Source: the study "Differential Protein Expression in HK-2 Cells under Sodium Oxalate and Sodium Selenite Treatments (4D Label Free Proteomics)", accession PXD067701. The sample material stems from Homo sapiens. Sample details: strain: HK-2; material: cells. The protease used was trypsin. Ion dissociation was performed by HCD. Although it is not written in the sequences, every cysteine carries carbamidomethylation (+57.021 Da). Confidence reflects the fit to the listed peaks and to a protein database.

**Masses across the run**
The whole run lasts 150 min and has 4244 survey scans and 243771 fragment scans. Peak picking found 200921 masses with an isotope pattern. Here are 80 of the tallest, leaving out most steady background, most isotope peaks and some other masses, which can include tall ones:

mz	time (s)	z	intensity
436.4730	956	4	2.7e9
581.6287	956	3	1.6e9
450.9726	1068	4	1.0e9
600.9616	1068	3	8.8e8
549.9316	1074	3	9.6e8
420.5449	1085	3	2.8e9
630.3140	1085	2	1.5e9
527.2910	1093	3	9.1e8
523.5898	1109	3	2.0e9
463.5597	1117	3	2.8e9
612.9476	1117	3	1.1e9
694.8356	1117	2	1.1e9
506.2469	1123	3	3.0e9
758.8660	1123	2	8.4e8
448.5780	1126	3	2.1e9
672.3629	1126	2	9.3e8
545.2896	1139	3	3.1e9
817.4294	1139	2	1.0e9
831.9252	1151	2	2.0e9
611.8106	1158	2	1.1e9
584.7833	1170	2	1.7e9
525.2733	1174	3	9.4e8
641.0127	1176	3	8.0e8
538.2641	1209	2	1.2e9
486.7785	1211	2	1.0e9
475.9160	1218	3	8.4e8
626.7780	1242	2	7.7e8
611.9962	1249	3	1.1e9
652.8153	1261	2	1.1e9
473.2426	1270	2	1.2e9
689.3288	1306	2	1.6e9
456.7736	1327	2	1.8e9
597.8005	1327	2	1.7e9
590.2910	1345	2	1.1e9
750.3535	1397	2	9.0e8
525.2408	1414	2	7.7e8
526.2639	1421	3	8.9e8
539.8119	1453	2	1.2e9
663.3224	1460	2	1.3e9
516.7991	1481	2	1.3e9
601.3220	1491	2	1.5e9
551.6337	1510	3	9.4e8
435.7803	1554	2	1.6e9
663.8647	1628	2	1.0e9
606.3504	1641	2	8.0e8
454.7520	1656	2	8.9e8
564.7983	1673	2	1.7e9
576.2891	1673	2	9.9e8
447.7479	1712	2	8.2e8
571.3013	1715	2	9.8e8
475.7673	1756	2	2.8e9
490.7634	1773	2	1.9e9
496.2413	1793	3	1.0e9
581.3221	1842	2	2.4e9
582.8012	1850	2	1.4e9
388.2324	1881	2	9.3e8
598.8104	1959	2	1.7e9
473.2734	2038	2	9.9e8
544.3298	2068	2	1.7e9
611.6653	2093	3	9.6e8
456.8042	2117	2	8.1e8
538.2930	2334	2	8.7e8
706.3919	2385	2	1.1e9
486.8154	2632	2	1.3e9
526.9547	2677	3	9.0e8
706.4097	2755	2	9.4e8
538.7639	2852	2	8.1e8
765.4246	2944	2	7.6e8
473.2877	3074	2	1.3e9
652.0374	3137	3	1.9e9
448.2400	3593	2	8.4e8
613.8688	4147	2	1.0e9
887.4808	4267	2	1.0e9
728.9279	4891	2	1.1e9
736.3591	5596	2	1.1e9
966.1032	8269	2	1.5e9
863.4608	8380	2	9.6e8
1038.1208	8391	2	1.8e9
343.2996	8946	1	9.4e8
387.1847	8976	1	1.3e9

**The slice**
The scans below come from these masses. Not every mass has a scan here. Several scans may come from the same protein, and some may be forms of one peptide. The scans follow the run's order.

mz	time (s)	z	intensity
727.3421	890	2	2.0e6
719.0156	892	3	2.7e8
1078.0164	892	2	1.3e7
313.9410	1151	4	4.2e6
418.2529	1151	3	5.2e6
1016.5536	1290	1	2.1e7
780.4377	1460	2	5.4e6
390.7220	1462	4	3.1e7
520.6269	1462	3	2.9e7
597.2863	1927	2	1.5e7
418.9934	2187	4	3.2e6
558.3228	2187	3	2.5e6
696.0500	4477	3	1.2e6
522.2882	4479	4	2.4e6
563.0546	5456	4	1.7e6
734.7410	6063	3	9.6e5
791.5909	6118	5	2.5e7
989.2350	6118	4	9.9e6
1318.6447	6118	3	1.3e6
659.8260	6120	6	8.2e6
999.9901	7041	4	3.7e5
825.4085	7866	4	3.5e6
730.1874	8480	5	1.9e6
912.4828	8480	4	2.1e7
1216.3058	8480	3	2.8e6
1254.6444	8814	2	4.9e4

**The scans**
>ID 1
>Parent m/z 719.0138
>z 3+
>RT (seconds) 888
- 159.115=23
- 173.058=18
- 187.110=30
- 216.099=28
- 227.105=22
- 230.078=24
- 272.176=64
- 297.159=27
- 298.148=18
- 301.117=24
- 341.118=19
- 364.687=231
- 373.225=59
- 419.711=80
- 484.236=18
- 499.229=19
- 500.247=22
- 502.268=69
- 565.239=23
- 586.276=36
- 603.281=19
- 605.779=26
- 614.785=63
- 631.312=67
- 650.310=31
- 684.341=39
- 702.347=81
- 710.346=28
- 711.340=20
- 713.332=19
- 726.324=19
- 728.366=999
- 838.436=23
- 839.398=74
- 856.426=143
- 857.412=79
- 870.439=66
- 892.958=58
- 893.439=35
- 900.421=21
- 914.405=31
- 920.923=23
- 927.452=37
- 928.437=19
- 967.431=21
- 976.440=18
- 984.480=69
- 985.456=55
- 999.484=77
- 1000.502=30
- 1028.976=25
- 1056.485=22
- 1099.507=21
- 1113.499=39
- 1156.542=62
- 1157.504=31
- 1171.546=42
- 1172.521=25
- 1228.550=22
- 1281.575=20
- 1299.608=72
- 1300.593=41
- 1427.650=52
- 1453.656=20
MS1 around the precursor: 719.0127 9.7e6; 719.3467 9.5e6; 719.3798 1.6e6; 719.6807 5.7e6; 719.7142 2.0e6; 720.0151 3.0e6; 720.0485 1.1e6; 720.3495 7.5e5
Top candidate: VSQGSKDPAEGDGAQPEETPR, 99%
Source protein: Neutral alpha-glucosidase AB (GANAB, Q14697)
Fragment ions:
* 159.115 = a2+
* 173.058 = int GD
* 187.110 = b2+
* 216.099 = int SQ
* 227.105 = int PE
* 230.078 = int GDG
* 272.176 = y2+
* 297.159 = b3-H2O+
* 298.148 = b3-NH3+
* 301.117 = int GDGA
* 364.687 = y6++
* 373.225 = y3+
* 419.711 = y7-H2O++
* 484.236 = y9-NH3++
* 500.247 = b10++
* 502.268 = y4+
* 586.276 = b12++
* 605.779 = b13-H2O++
* 614.785 = b13++
* 631.312 = y5+
* 650.310 = b14++
* 684.341 = b7-H2O+
* 702.347 = b7+
* 710.346 = y6-H2O+
* 711.340 = y6-NH3+
* 713.332 = parent-NH3+++
* 728.366 = y6+
* 839.398 = y7-NH3+
* 856.426 = y7+
* 870.439 = b9+
* 920.923 = y18++
* 927.452 = y8+
* 976.440 = y19-NH3++
* 984.480 = y9+
* 999.484 = b10+
* 1056.485 = b11+
* 1099.507 = y10+
* 1156.542 = y11+
* 1171.546 = b12+
* 1228.550 = b13+
* 1281.575 = b14-H2O+
* 1299.608 = b14+
* 1427.650 = b15+
* 1453.656 = y14+

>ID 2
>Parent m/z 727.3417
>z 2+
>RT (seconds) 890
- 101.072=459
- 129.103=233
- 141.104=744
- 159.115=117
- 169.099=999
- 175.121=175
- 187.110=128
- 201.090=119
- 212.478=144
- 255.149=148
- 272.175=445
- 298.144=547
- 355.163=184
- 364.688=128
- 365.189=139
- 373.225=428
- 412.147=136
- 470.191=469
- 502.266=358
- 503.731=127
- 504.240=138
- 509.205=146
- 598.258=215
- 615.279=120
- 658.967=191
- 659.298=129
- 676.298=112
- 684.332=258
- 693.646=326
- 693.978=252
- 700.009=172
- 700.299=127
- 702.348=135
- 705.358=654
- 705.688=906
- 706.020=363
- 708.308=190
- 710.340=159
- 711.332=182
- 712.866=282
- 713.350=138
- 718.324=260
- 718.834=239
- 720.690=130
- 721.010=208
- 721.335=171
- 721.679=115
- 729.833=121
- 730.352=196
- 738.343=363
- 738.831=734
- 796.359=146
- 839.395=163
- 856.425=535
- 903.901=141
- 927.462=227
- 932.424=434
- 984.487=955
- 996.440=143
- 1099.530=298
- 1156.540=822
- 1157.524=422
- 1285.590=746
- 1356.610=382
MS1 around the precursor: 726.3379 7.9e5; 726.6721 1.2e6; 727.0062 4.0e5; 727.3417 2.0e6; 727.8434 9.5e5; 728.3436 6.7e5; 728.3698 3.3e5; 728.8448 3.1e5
Relative to scan 1, the neutral mass is about 701.35 Da lighter. Shared peaks include that scan's y2+, y3+, y4+, y7+, y8+, y9+, y10+ and y11+. Shifted by that mass: that scan's b12+ to 470.191 (b5+ here), b14+ to 598.258 (b7+ here).
Top candidate: PAEGDGAQPEETPR, 99%
Source protein: Neutral alpha-glucosidase AB (GANAB, Q14697)
Fragment ions:
* 101.072 = Imm-Q
* 141.104 = a2+
* 169.099 = b2+
* 175.121 = y1+
* 201.090 = int AE
* 255.149 = y2-NH3+
* 272.175 = y2+
* 298.144 = b3+
* 355.163 = b4+
* 373.225 = y3+
* 470.191 = b5+
* 502.266 = y4+
* 509.205 = b6-H2O+
* 598.258 = b7+
* 708.308 = b8-H2O+
* 710.340 = y6-H2O+
* 711.332 = y6-NH3+
* 718.324 = parent-H2O++
* 718.834 = parent-NH3++
* 839.395 = y7-NH3+
* 856.425 = y7+
* 927.462 = y8+
* 984.487 = y9+
* 1099.530 = y10+
* 1156.540 = y11+
* 1285.590 = y12+
* 1356.610 = y13+

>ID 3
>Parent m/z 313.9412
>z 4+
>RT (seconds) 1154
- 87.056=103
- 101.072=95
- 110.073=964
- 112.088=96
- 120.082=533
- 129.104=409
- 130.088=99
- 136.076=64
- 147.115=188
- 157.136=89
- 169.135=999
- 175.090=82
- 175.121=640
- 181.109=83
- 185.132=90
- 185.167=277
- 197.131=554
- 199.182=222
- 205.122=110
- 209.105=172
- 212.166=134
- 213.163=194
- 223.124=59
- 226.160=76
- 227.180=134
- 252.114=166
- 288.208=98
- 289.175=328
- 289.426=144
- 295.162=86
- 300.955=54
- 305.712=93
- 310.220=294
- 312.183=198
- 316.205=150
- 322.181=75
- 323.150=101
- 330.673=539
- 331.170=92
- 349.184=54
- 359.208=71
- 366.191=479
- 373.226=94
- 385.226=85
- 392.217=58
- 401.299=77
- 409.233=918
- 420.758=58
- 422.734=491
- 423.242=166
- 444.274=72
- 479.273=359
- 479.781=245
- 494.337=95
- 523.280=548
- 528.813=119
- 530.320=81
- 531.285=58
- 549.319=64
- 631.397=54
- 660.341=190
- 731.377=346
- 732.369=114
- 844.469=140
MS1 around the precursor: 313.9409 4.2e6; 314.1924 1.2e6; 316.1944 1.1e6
Top candidate: VPVLLAHNPHR, 99%
Source protein: Neutral alpha-glucosidase AB (GANAB, Q14697)
Fragment ions:
* 87.056 = Imm-N
* 110.073 = Imm-H
* 112.088 = Imm-R-NH3
* 157.136 = int LA-CO
* 169.135 = a2+
* 175.121 = y1+
* 181.109 = int AH-CO
* 185.132 = int LA
* 185.167 = int VL-CO
* 197.131 = b2+
* 199.182 = int LL-CO
* 205.122 = y3++
* 209.105 = int AH
* 213.163 = int VL
* 227.180 = int LL
* 252.114 = int HN
* 289.175 = y10++++
* 289.426 = y10++++ iso1
* 312.183 = y2+
* 323.150 = int AHN
* 330.673 = y5++
* 366.191 = y6++
* 385.226 = y10+++
* 409.233 = y3+
* 422.734 = y7++
* 479.273 = y8++
* 494.337 = int PVLLA
* 523.280 = y4+
* 528.813 = y9++
* 631.397 = int PVLLAH
* 660.341 = y5+
* 731.377 = y6+
* 844.469 = y7+

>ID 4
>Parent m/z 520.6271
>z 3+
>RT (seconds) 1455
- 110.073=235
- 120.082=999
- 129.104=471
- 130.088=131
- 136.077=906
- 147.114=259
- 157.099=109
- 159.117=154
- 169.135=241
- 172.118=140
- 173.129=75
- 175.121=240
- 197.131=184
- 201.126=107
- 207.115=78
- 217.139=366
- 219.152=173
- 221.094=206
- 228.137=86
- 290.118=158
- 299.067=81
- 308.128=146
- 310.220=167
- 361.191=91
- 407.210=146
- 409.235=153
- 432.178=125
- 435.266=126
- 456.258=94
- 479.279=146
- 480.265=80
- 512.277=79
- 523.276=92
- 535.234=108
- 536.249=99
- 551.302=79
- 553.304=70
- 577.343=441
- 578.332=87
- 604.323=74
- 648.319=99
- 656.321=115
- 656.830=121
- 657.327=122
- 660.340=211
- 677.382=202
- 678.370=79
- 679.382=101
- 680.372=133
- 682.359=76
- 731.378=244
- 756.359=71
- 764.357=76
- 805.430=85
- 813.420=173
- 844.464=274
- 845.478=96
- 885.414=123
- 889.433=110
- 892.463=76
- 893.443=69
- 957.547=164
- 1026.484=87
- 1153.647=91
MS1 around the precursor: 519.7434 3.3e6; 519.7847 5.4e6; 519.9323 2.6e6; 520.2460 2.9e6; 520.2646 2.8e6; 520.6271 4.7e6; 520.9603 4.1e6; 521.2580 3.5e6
Relative to scan 3, the neutral mass is about 307.12 Da heavier. Shared peaks include scan 3's y1+, y3+, y4+, y5+, y6+, y7+ and y8++.
Top candidate: YGSVPVLLAHNPHR, 99%
Source protein: Neutral alpha-glucosidase AB (GANAB, Q14697)
Fragment ions:
* 110.073 = Imm-H
* 136.077 = Imm-Y
* 175.121 = y1+
* 221.094 = b2+
* 290.118 = b3-H2O+
* 308.128 = b3+
* 409.235 = y3+
* 479.279 = y8++
* 523.276 = y4+
* 577.343 = y10++
* 660.340 = y5+
* 731.378 = y6+
* 844.464 = y7+
* 957.547 = y8+

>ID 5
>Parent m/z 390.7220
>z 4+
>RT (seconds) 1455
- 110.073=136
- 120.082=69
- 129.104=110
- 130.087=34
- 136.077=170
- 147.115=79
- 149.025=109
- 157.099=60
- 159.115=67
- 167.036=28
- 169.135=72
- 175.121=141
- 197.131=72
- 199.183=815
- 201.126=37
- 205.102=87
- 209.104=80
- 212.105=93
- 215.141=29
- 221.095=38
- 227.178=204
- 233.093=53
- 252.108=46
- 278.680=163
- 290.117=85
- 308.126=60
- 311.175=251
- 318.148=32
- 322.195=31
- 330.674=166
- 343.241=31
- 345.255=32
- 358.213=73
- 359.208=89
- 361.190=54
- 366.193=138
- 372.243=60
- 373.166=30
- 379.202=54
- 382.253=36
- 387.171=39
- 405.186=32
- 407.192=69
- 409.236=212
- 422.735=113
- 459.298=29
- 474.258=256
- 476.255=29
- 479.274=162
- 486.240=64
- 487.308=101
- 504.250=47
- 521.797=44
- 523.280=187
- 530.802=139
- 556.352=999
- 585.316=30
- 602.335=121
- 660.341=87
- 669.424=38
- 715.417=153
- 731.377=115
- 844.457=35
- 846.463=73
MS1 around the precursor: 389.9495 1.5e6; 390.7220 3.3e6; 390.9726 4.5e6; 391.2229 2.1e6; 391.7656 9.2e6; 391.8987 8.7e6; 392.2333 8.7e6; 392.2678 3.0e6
Same neutral mass as scan 4, in a different charge state and at about the same time. Shared peaks include scan 4's b3+, y1+, y3+, y4+, y5+, y6+, y7+ and y8++.
Top candidate: YGSVPVLLAHNPHR, 99%
Source protein: Neutral alpha-glucosidase AB (GANAB, Q14697)
Fragment ions:
* 110.073 = Imm-H
* 136.077 = Imm-Y
* 175.121 = y1+
* 221.095 = b2+
* 290.117 = b3-H2O+
* 308.126 = b3+
* 330.674 = y5++
* 366.193 = y6++
* 379.202 = a4+
* 407.192 = b4+
* 409.236 = y3+
* 422.735 = y7++
* 476.255 = a5+
* 479.274 = y8++
* 486.240 = b5-H2O+
* 504.250 = b5+
* 523.280 = y4+
* 585.316 = b6-H2O+
* 660.341 = y5+
* 731.377 = y6+
* 844.457 = y7+

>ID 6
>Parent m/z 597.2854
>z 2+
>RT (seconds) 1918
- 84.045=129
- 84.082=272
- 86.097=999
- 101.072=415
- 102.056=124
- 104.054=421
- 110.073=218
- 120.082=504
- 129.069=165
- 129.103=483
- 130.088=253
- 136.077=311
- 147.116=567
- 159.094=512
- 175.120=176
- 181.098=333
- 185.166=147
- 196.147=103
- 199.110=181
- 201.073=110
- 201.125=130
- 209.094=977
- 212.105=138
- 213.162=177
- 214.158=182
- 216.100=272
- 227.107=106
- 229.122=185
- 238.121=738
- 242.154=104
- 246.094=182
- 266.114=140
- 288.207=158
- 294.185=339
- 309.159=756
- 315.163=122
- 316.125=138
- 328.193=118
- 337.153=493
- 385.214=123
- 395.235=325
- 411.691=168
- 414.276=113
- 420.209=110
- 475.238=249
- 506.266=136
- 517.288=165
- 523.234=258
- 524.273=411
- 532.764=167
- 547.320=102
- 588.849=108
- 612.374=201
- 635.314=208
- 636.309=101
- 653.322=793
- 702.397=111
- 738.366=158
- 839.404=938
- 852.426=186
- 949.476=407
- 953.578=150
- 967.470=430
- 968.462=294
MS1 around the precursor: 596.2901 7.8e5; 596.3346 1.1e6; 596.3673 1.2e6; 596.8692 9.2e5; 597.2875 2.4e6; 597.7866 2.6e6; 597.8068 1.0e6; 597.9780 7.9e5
Top candidate: EPGAWEETFK, 99%
Source protein: Neutral alpha-glucosidase AB (GANAB, Q14697)
Fragment ions:
* 84.045 = Imm-E-H2O
* 84.082 = Imm-K-NH3
* 101.072 = int GA-CO
* 102.056 = a1+
* 120.082 = Imm-F
* 129.069 = int GA
* 129.103 = y1-H2O+
* 130.088 = y1-NH3+
* 147.116 = y1+
* 159.094 = Imm-W
* 199.110 = a2+
* 209.094 = b2-H2O+
* 227.107 = b2+
* 266.114 = b3-H2O+
* 294.185 = y2+
* 337.153 = b4-H2O+
* 395.235 = y3+
* 411.691 = y6-NH3++
* 420.209 = y6++
* 475.238 = y8-H2O++
* 506.266 = y4-H2O+
* 523.234 = b5-H2O+
* 524.273 = y4+
* 532.764 = y9++
* 635.314 = y5-H2O+
* 653.322 = y5+
* 839.404 = y6+
* 967.470 = y8+

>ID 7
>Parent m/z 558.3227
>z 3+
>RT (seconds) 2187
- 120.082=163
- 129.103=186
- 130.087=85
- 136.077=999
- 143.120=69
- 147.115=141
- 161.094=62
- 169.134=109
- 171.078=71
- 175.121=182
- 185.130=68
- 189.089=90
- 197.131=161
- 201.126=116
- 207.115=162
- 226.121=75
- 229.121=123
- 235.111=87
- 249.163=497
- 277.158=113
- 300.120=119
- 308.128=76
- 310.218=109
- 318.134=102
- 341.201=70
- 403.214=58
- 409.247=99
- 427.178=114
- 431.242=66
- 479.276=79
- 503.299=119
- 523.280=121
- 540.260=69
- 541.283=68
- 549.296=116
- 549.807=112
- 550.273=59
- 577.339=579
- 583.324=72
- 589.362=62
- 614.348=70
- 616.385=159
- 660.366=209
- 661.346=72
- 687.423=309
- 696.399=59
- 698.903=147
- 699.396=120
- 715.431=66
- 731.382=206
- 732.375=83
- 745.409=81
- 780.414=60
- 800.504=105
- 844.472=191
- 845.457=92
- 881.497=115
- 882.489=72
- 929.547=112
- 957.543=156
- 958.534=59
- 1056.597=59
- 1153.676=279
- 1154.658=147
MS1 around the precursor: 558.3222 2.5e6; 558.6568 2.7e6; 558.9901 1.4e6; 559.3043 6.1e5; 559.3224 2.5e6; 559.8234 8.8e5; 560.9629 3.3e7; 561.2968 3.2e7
Compared with scan 4, the neutral mass is about 113.09 Da heavier. Recurring here: that scan's y1+, y4+, y6+, y7+, y8+, y8++ and y10++.
Top candidate: LYGSVPVLLAHNPHR, 99%
Source protein: Neutral alpha-glucosidase AB (GANAB, Q14697)
Fragment ions:
* 136.077 = Imm-Y
* 175.121 = y1+
* 249.163 = a2+
* 277.158 = b2+
* 308.128 = int YGS
* 310.218 = int PVL
* 479.276 = y8++
* 523.280 = y4+
* 577.339 = y10++
* 698.903 = y13++
* 731.382 = y6+
* 844.472 = y7+
* 957.543 = y8+
* 1056.597 = y9+
* 1153.676 = y10+

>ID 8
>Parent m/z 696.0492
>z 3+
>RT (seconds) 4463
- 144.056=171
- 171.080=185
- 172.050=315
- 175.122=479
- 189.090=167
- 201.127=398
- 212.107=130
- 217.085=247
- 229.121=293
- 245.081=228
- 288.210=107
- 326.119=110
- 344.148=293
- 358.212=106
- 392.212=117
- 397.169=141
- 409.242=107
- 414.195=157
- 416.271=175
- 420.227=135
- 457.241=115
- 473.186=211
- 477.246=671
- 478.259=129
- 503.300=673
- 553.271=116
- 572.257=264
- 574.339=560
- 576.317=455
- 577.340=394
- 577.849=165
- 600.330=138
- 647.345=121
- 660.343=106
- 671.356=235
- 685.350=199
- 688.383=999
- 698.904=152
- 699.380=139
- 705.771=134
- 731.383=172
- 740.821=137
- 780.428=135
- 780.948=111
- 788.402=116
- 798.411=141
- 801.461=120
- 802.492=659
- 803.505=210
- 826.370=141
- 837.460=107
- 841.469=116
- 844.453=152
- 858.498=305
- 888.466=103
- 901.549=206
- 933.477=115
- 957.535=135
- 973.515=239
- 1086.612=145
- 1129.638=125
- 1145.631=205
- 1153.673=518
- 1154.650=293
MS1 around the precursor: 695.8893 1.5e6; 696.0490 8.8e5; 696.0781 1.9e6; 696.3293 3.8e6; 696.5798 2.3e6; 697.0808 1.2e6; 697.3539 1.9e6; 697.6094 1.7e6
Relative to scan 7, the neutral mass is about 413.18 Da heavier. The peaks in common include that scan's y1+, y6+, y7+, y8+, y10+, y10++ and y13++.
Top candidate: NPMALYGSVPVLLAHNPHR, 99%
Source protein: Neutral alpha-glucosidase AB (GANAB, Q14697)
Fragment ions:
* 175.122 = y1+
* 212.107 = b2+
* 326.119 = b3-NH3+
* 392.212 = y3-NH3+
* 409.242 = y3+
* 577.340 = y10++
* 660.343 = y5+
* 698.904 = y13++
* 731.383 = y6+
* 780.428 = y14++
* 844.453 = y7+
* 933.477 = b9+
* 957.535 = y8+
* 1153.673 = y10+

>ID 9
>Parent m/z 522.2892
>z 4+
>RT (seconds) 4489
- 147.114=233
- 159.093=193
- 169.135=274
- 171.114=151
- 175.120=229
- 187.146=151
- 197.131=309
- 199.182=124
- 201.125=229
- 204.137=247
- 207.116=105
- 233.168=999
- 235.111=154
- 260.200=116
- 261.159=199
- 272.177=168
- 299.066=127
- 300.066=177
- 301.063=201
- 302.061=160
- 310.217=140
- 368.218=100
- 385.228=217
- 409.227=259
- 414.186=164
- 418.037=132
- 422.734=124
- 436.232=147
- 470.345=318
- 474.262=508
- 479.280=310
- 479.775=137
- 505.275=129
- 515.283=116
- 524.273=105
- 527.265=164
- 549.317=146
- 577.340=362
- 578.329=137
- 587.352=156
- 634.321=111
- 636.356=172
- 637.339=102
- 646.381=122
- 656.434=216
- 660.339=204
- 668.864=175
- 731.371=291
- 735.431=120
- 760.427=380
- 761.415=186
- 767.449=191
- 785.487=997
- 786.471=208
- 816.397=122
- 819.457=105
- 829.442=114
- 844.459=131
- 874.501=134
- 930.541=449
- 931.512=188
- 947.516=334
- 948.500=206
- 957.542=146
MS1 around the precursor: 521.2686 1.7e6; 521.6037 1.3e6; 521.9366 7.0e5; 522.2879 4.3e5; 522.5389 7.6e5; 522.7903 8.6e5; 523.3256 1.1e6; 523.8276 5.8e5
The same neutral mass as scan 8, in a different charge state and at about the same time. The peaks in common include that scan's y1+, y5+, y6+, y7+, y8+ and y10++.
Top candidate: NPMALYGSVPVLLAHNPHR, 99%
Source protein: Neutral alpha-glucosidase AB (GANAB, Q14697)
Fragment ions:
* 175.120 = y1+
* 385.228 = y10+++
* 409.227 = y3+
* 414.186 = b4+
* 422.734 = y7++
* 479.280 = y8++
* 527.265 = b5+
* 577.340 = y10++
* 660.339 = y5+
* 731.371 = y6+
* 844.459 = y7+
* 947.516 = b18-H2O++
* 957.542 = y8+

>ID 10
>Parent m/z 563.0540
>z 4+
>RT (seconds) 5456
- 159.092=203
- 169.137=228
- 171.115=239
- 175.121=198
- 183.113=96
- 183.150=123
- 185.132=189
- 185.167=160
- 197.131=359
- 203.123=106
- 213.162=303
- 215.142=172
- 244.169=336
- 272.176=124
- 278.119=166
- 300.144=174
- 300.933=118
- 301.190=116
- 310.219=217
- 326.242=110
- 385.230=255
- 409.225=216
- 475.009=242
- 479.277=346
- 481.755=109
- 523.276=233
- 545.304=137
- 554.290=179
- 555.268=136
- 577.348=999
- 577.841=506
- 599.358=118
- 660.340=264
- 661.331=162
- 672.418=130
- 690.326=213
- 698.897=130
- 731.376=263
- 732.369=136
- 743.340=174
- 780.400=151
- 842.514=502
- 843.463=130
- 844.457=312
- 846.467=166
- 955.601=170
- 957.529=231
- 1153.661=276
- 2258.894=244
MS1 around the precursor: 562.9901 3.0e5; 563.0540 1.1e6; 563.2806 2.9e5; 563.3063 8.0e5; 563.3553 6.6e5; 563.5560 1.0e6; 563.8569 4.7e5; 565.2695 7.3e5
Against scan 9, this peptide measures about 163.06 Da heavier. The peaks in common include that scan's y1+, y3+, y5+, y6+, y7+, y8+, y8++ and y10+++. Shifted by that mass: that scan's b5+ to 690.326 (b6+ here).
Top candidate: YNPMALYGSVPVLLAHNPHR, 99%
Source protein: Neutral alpha-glucosidase AB (GANAB, Q14697)
Fragment ions:
* 175.121 = y1+
* 278.119 = b2+
* 385.230 = y10+++
* 409.225 = y3+
* 479.277 = y8++
* 523.276 = y4+
* 660.340 = y5+
* 690.326 = b6+
* 698.897 = y13++
* 731.376 = y6+
* 844.457 = y7+
* 957.529 = y8+
* 1153.661 = y10+

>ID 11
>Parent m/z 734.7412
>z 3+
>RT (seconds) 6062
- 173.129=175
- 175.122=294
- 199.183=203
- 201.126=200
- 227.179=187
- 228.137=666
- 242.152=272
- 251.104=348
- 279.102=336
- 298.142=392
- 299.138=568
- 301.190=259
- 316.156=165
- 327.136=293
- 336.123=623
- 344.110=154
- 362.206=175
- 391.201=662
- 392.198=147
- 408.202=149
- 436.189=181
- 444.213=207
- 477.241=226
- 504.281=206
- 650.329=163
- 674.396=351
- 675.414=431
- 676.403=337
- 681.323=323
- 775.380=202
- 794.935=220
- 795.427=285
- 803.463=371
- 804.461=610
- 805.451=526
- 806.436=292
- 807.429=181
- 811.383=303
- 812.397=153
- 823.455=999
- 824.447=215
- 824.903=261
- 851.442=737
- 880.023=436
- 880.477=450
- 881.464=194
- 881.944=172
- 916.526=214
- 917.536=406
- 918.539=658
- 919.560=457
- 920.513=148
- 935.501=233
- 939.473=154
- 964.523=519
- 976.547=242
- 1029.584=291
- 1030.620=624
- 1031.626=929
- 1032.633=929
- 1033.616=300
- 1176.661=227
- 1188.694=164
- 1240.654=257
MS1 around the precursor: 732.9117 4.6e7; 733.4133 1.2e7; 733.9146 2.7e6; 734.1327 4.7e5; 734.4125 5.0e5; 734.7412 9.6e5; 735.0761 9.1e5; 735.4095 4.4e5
Top candidate: DSLQLGPDSLTVHLIHEVTK, 70%
Source protein: Neutral alpha-glucosidase AB (GANAB, Q14697), if the peptide is right
Fragment ions:
* 298.142 = b3-H2O+
* 316.156 = b3+
* 444.213 = b4+
* 794.935 = y14++
* 795.427 = b15++
* 823.455 = y15++
* 935.501 = y17-NH3++
* 976.547 = y8+
* 1176.661 = y10+

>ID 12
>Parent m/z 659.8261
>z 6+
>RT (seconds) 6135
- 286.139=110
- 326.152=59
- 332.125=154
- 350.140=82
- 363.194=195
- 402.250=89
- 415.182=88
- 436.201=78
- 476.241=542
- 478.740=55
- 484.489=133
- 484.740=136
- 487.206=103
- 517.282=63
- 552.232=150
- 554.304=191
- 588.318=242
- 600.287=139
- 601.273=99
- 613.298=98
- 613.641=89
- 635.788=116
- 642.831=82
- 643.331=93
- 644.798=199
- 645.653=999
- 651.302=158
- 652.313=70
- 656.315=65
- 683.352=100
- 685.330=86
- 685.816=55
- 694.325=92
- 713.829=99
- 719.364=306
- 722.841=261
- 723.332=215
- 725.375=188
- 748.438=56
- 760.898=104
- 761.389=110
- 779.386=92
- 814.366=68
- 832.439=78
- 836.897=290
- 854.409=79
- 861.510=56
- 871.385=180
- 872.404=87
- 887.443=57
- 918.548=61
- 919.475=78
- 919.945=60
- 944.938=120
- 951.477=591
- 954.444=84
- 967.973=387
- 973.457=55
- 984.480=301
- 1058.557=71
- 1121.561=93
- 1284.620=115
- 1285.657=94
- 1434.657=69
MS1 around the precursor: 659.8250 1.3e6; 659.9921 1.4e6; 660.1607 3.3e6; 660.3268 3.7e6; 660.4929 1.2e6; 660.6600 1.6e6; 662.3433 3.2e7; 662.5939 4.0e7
Top candidate: THSDSKPYGPMSVGLDFSLPGMEHVYGIPEHADNLR, 99%
Source protein: Neutral alpha-glucosidase AB (GANAB, Q14697)
Fragment ions:
* 326.152 = b3+
* 350.140 = int DFS
* 363.194 = y6++
* 402.250 = y3+
* 476.241 = y8++
* 517.282 = y4+
* 552.232 = int PGMEH
* 588.318 = y5+
* 601.273 = b11++
* 613.298 = y16+++
* 635.788 = b12-H2O++
* 642.831 = y11++
* 643.331 = y11++ iso1
* 644.798 = b12++
* 645.653 = y17+++
* 651.302 = int PGMEHV
* 656.315 = b6+
* 683.352 = y18+++
* 685.330 = b13-H2O++
* 685.816 = b13-NH3++
* 694.325 = b13++
* 713.829 = b14-H2O++
* 722.841 = b14++
* 725.375 = y6+
* 760.898 = y13++
* 761.389 = y20+++
* 779.386 = b15++
* 836.897 = b16++
* 854.409 = y7+
* 944.938 = b18-H2O++
* 951.477 = y8+
* 967.973 = y17++
* 973.457 = b9+
* 1121.561 = y10+
* 1284.620 = y11+

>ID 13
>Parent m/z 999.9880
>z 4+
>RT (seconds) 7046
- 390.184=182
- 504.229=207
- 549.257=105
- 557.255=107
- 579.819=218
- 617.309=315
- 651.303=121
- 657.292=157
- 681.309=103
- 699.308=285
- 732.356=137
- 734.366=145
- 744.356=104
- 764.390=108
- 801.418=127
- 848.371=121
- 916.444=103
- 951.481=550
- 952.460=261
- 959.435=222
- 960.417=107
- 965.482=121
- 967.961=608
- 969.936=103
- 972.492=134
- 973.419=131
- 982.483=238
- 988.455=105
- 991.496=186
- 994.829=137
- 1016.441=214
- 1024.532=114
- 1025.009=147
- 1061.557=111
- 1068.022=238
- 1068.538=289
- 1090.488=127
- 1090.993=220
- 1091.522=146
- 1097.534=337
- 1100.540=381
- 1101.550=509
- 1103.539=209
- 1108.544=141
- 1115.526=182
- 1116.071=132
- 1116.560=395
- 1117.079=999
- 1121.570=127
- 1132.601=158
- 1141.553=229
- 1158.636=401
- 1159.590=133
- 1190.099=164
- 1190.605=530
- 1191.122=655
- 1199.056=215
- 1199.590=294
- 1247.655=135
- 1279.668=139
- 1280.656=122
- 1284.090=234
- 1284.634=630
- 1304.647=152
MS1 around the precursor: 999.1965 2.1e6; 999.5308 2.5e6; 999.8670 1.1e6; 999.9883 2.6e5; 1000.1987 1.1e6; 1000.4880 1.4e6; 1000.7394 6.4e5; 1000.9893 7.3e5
Top candidate: THSDSK[Carbamyl]PYGPMSVGLDFSLPGMEHVYGIPEHADNLR, 35%
Source protein: Neutral alpha-glucosidase AB (GANAB, Q14697), if the peptide is right
Fragment ions:
* 557.255 = b10++
* 657.292 = b12-H2O++
* 699.308 = b6+
* 951.481 = y8+
* 959.435 = b8+
* 967.961 = y17++
* 988.455 = a9+
* 1016.441 = b9+
* 1068.022 = y19++
* 1091.522 = b30+++
* 1103.539 = y10-H2O+
* 1121.570 = y10+
* 1141.553 = y20++
* 1199.056 = y21++
* 1284.634 = y11+

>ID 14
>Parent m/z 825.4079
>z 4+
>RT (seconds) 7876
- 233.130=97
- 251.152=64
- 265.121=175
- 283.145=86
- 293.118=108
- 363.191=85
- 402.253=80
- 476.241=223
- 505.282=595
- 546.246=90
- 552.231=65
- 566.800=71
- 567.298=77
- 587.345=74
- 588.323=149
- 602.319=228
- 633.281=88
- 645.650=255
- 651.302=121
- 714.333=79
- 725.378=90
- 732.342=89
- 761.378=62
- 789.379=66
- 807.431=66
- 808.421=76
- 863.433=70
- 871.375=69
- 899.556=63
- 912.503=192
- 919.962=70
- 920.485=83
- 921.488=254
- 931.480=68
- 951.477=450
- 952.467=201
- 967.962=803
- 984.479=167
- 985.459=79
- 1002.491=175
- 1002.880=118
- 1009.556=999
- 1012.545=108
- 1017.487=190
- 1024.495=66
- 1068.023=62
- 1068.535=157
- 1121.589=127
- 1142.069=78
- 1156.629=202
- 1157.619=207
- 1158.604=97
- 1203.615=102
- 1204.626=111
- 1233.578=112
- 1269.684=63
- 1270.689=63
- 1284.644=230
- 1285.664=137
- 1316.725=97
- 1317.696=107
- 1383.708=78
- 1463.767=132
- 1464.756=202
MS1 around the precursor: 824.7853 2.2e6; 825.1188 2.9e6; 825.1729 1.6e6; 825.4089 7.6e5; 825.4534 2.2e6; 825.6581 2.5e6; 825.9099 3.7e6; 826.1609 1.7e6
Relative to scan 12, this peptide measures about 655.31 Da lighter. Recurring here: scan 12's y6+, y6++, y8+, y8++, y11+, y17++, y17+++ and y20+++.
Top candidate: PYGPMSVGLDFSLPGMEHVYGIPEHADNLR, 90%
Source protein: Neutral alpha-glucosidase AB (GANAB, Q14697)
Fragment ions:
* 233.130 = a2+
* 363.191 = y6++
* 402.253 = y3+
* 476.241 = y8++
* 546.246 = b5+
* 552.231 = int PGMEH
* 588.323 = y5+
* 633.281 = b6+
* 645.650 = y17+++
* 651.302 = int PGMEHV
* 714.333 = b7-H2O+
* 725.378 = y6+
* 732.342 = b7+
* 761.378 = y20+++
* 789.379 = b8+
* 951.477 = y8+
* 967.962 = y17++
* 1017.487 = b10+
* 1024.495 = y18++
* 1068.023 = y19++
* 1121.589 = y10+
* 1233.578 = b12-H2O+
* 1284.644 = y11+
* 1383.708 = y12+

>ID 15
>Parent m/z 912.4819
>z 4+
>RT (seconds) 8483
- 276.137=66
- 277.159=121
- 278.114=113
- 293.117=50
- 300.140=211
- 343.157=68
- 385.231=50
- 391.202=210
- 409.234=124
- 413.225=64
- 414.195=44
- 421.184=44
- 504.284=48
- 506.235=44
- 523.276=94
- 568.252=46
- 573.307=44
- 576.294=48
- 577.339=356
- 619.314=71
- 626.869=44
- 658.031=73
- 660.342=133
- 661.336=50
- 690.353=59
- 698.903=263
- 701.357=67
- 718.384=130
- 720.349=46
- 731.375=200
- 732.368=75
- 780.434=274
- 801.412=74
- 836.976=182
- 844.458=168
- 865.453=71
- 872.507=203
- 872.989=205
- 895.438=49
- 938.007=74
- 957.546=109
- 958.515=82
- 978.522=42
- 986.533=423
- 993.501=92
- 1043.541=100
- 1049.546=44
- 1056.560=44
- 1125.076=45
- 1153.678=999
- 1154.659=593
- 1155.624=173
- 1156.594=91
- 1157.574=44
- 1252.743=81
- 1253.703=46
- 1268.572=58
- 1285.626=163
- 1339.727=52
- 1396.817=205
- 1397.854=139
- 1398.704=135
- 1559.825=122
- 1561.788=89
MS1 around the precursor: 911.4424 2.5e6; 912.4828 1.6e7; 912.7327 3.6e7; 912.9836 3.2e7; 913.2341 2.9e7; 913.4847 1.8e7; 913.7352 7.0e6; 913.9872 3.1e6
Compared with scan 10, this peptide measures about 1397.71 Da heavier. Shared peaks include scan 10's y4+, y5+, y6+, y7+, y8+, y10+, y10+++ and y13++.
Top candidate: LYNLDVFQYELYNPMALYGSVPVLLAHNPHR, 99%
Source protein: Neutral alpha-glucosidase AB (GANAB, Q14697)
Fragment ions:
* 276.137 = int FQ
* 277.159 = b2+
* 278.114 = int YN
* 293.117 = int YE
* 300.140 = int PMA
* 385.231 = y10+++
* 391.202 = b3+
* 409.234 = y3+
* 413.225 = int PMAL
* 504.284 = b4+
* 523.276 = y4+
* 576.294 = int PMALY
* 577.339 = y10++
* 619.314 = b5+
* 626.869 = y11++
* 658.031 = y18+++
* 660.342 = y5+
* 698.903 = y13++
* 701.357 = b6-NH3+
* 718.384 = b6+
* 731.375 = y6+
* 780.434 = y14++
* 836.976 = y15++
* 844.458 = y7+
* 865.453 = b7+
* 872.507 = y16++
* 938.007 = y17++
* 957.546 = y8+
* 986.533 = y18++
* 993.501 = b8+
* 1043.541 = y19++
* 1125.076 = y20++
* 1153.678 = y10+
* 1156.594 = b9+
* 1252.743 = y11+
* 1268.572 = b10-NH3+
* 1285.626 = b10+
* 1396.817 = y13+
* 1398.704 = b11+
* 1559.825 = y14+
* 1561.788 = b12+

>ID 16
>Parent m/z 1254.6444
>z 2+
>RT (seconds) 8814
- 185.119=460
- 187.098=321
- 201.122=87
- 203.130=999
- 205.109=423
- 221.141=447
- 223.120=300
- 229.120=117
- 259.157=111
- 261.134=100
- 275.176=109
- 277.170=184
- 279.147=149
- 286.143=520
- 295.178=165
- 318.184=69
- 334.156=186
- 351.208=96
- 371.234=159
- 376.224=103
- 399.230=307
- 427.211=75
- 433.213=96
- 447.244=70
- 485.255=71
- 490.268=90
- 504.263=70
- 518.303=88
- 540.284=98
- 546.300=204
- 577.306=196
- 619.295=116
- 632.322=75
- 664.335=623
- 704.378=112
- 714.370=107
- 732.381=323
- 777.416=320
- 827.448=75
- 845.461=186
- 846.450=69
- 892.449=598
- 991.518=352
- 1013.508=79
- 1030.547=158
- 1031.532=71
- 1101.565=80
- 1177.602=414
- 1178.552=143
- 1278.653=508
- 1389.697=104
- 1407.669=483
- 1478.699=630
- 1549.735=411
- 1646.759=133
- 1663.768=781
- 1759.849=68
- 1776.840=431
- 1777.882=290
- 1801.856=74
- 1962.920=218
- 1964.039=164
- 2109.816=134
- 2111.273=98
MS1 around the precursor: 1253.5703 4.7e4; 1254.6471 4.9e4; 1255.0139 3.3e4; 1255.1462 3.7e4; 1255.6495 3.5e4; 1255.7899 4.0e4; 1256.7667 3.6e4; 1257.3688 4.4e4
Top candidate: DLGIFWLNAAETWVDISSNTAGK, 99%
Source protein: Neutral alpha-glucosidase AB (GANAB, Q14697)
Fragment ions:
* 201.122 = a2+
* 229.120 = b2+
* 275.176 = y3+
* 286.143 = b3+
* 318.184 = int GIF
* 334.156 = int FW
* 371.234 = a4+
* 376.224 = y4+
* 399.230 = b4+
* 447.244 = int IFW
* 485.255 = int WLNA
* 490.268 = y5+
* 504.263 = int GIFW
* 518.303 = a5+
* 546.300 = b5+
* 577.306 = y6+
* 664.335 = y7+
* 714.370 = b6-H2O+
* 732.381 = b6+
* 777.416 = y8+
* 827.448 = b7-H2O+
* 845.461 = b7+
* 892.449 = y9+
* 991.518 = y10+
* 1013.508 = b9-NH3+
* 1030.547 = b9+
* 1101.565 = b10+
* 1177.602 = y11+
* 1278.653 = y12+
* 1389.697 = y13-H2O+
* 1407.669 = y13+
* 1646.759 = y16-NH3+
* 1759.849 = y17-NH3+

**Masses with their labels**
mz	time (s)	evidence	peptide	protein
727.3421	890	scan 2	PAEGDGAQPEETPR	GANAB
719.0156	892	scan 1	VSQGSKDPAEGDGAQPEETPR	GANAB
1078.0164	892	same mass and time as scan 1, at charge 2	VSQGSKDPAEGDGAQPEETPR	GANAB
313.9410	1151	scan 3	VPVLLAHNPHR	GANAB
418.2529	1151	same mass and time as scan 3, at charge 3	VPVLLAHNPHR	GANAB
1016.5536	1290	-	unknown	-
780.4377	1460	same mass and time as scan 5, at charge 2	YGSVPVLLAHNPHR	GANAB
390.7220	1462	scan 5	YGSVPVLLAHNPHR	GANAB
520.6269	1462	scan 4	YGSVPVLLAHNPHR	GANAB
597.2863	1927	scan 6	EPGAWEETFK	GANAB
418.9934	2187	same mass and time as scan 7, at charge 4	LYGSVPVLLAHNPHR	GANAB
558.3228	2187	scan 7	LYGSVPVLLAHNPHR	GANAB
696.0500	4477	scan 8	NPMALYGSVPVLLAHNPHR	GANAB
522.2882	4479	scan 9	NPMALYGSVPVLLAHNPHR	GANAB
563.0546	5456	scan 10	YNPMALYGSVPVLLAHNPHR	GANAB
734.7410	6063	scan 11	DSLQLGPDSLTVHLIHEVTK (uncertain)	GANAB, if the peptide is right
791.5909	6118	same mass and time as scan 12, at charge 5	THSDSKPYGPMSVGLDFSLPGMEHVYGIPEHADNLR	GANAB
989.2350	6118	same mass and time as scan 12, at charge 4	THSDSKPYGPMSVGLDFSLPGMEHVYGIPEHADNLR	GANAB
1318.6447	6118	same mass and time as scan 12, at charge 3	THSDSKPYGPMSVGLDFSLPGMEHVYGIPEHADNLR	GANAB
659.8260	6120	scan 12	THSDSKPYGPMSVGLDFSLPGMEHVYGIPEHADNLR	GANAB
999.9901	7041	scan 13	THSDSK[Carbamyl]PYGPMSVGLDFSLPGMEHVYGIPEHADNLR (only a guess)	GANAB, if the peptide is right
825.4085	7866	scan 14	PYGPMSVGLDFSLPGMEHVYGIPEHADNLR	GANAB
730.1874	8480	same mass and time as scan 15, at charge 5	LYNLDVFQYELYNPMALYGSVPVLLAHNPHR	GANAB
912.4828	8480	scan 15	LYNLDVFQYELYNPMALYGSVPVLLAHNPHR	GANAB
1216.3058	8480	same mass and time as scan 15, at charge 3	LYNLDVFQYELYNPMALYGSVPVLLAHNPHR	GANAB
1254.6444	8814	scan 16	DLGIFWLNAAETWVDISSNTAGK	GANAB

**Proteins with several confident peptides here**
- Scans 1, 2, 3, 4, 5, 6, 7, 8, 9, 10, 12, 14, 15 and 16: 12 peptides of Neutral alpha-glucosidase AB (GANAB, Q14697). These scans cover residues 186-206, 222-267 and 279-332 of its 944 residues. Scans 11 and 13 may belong here too.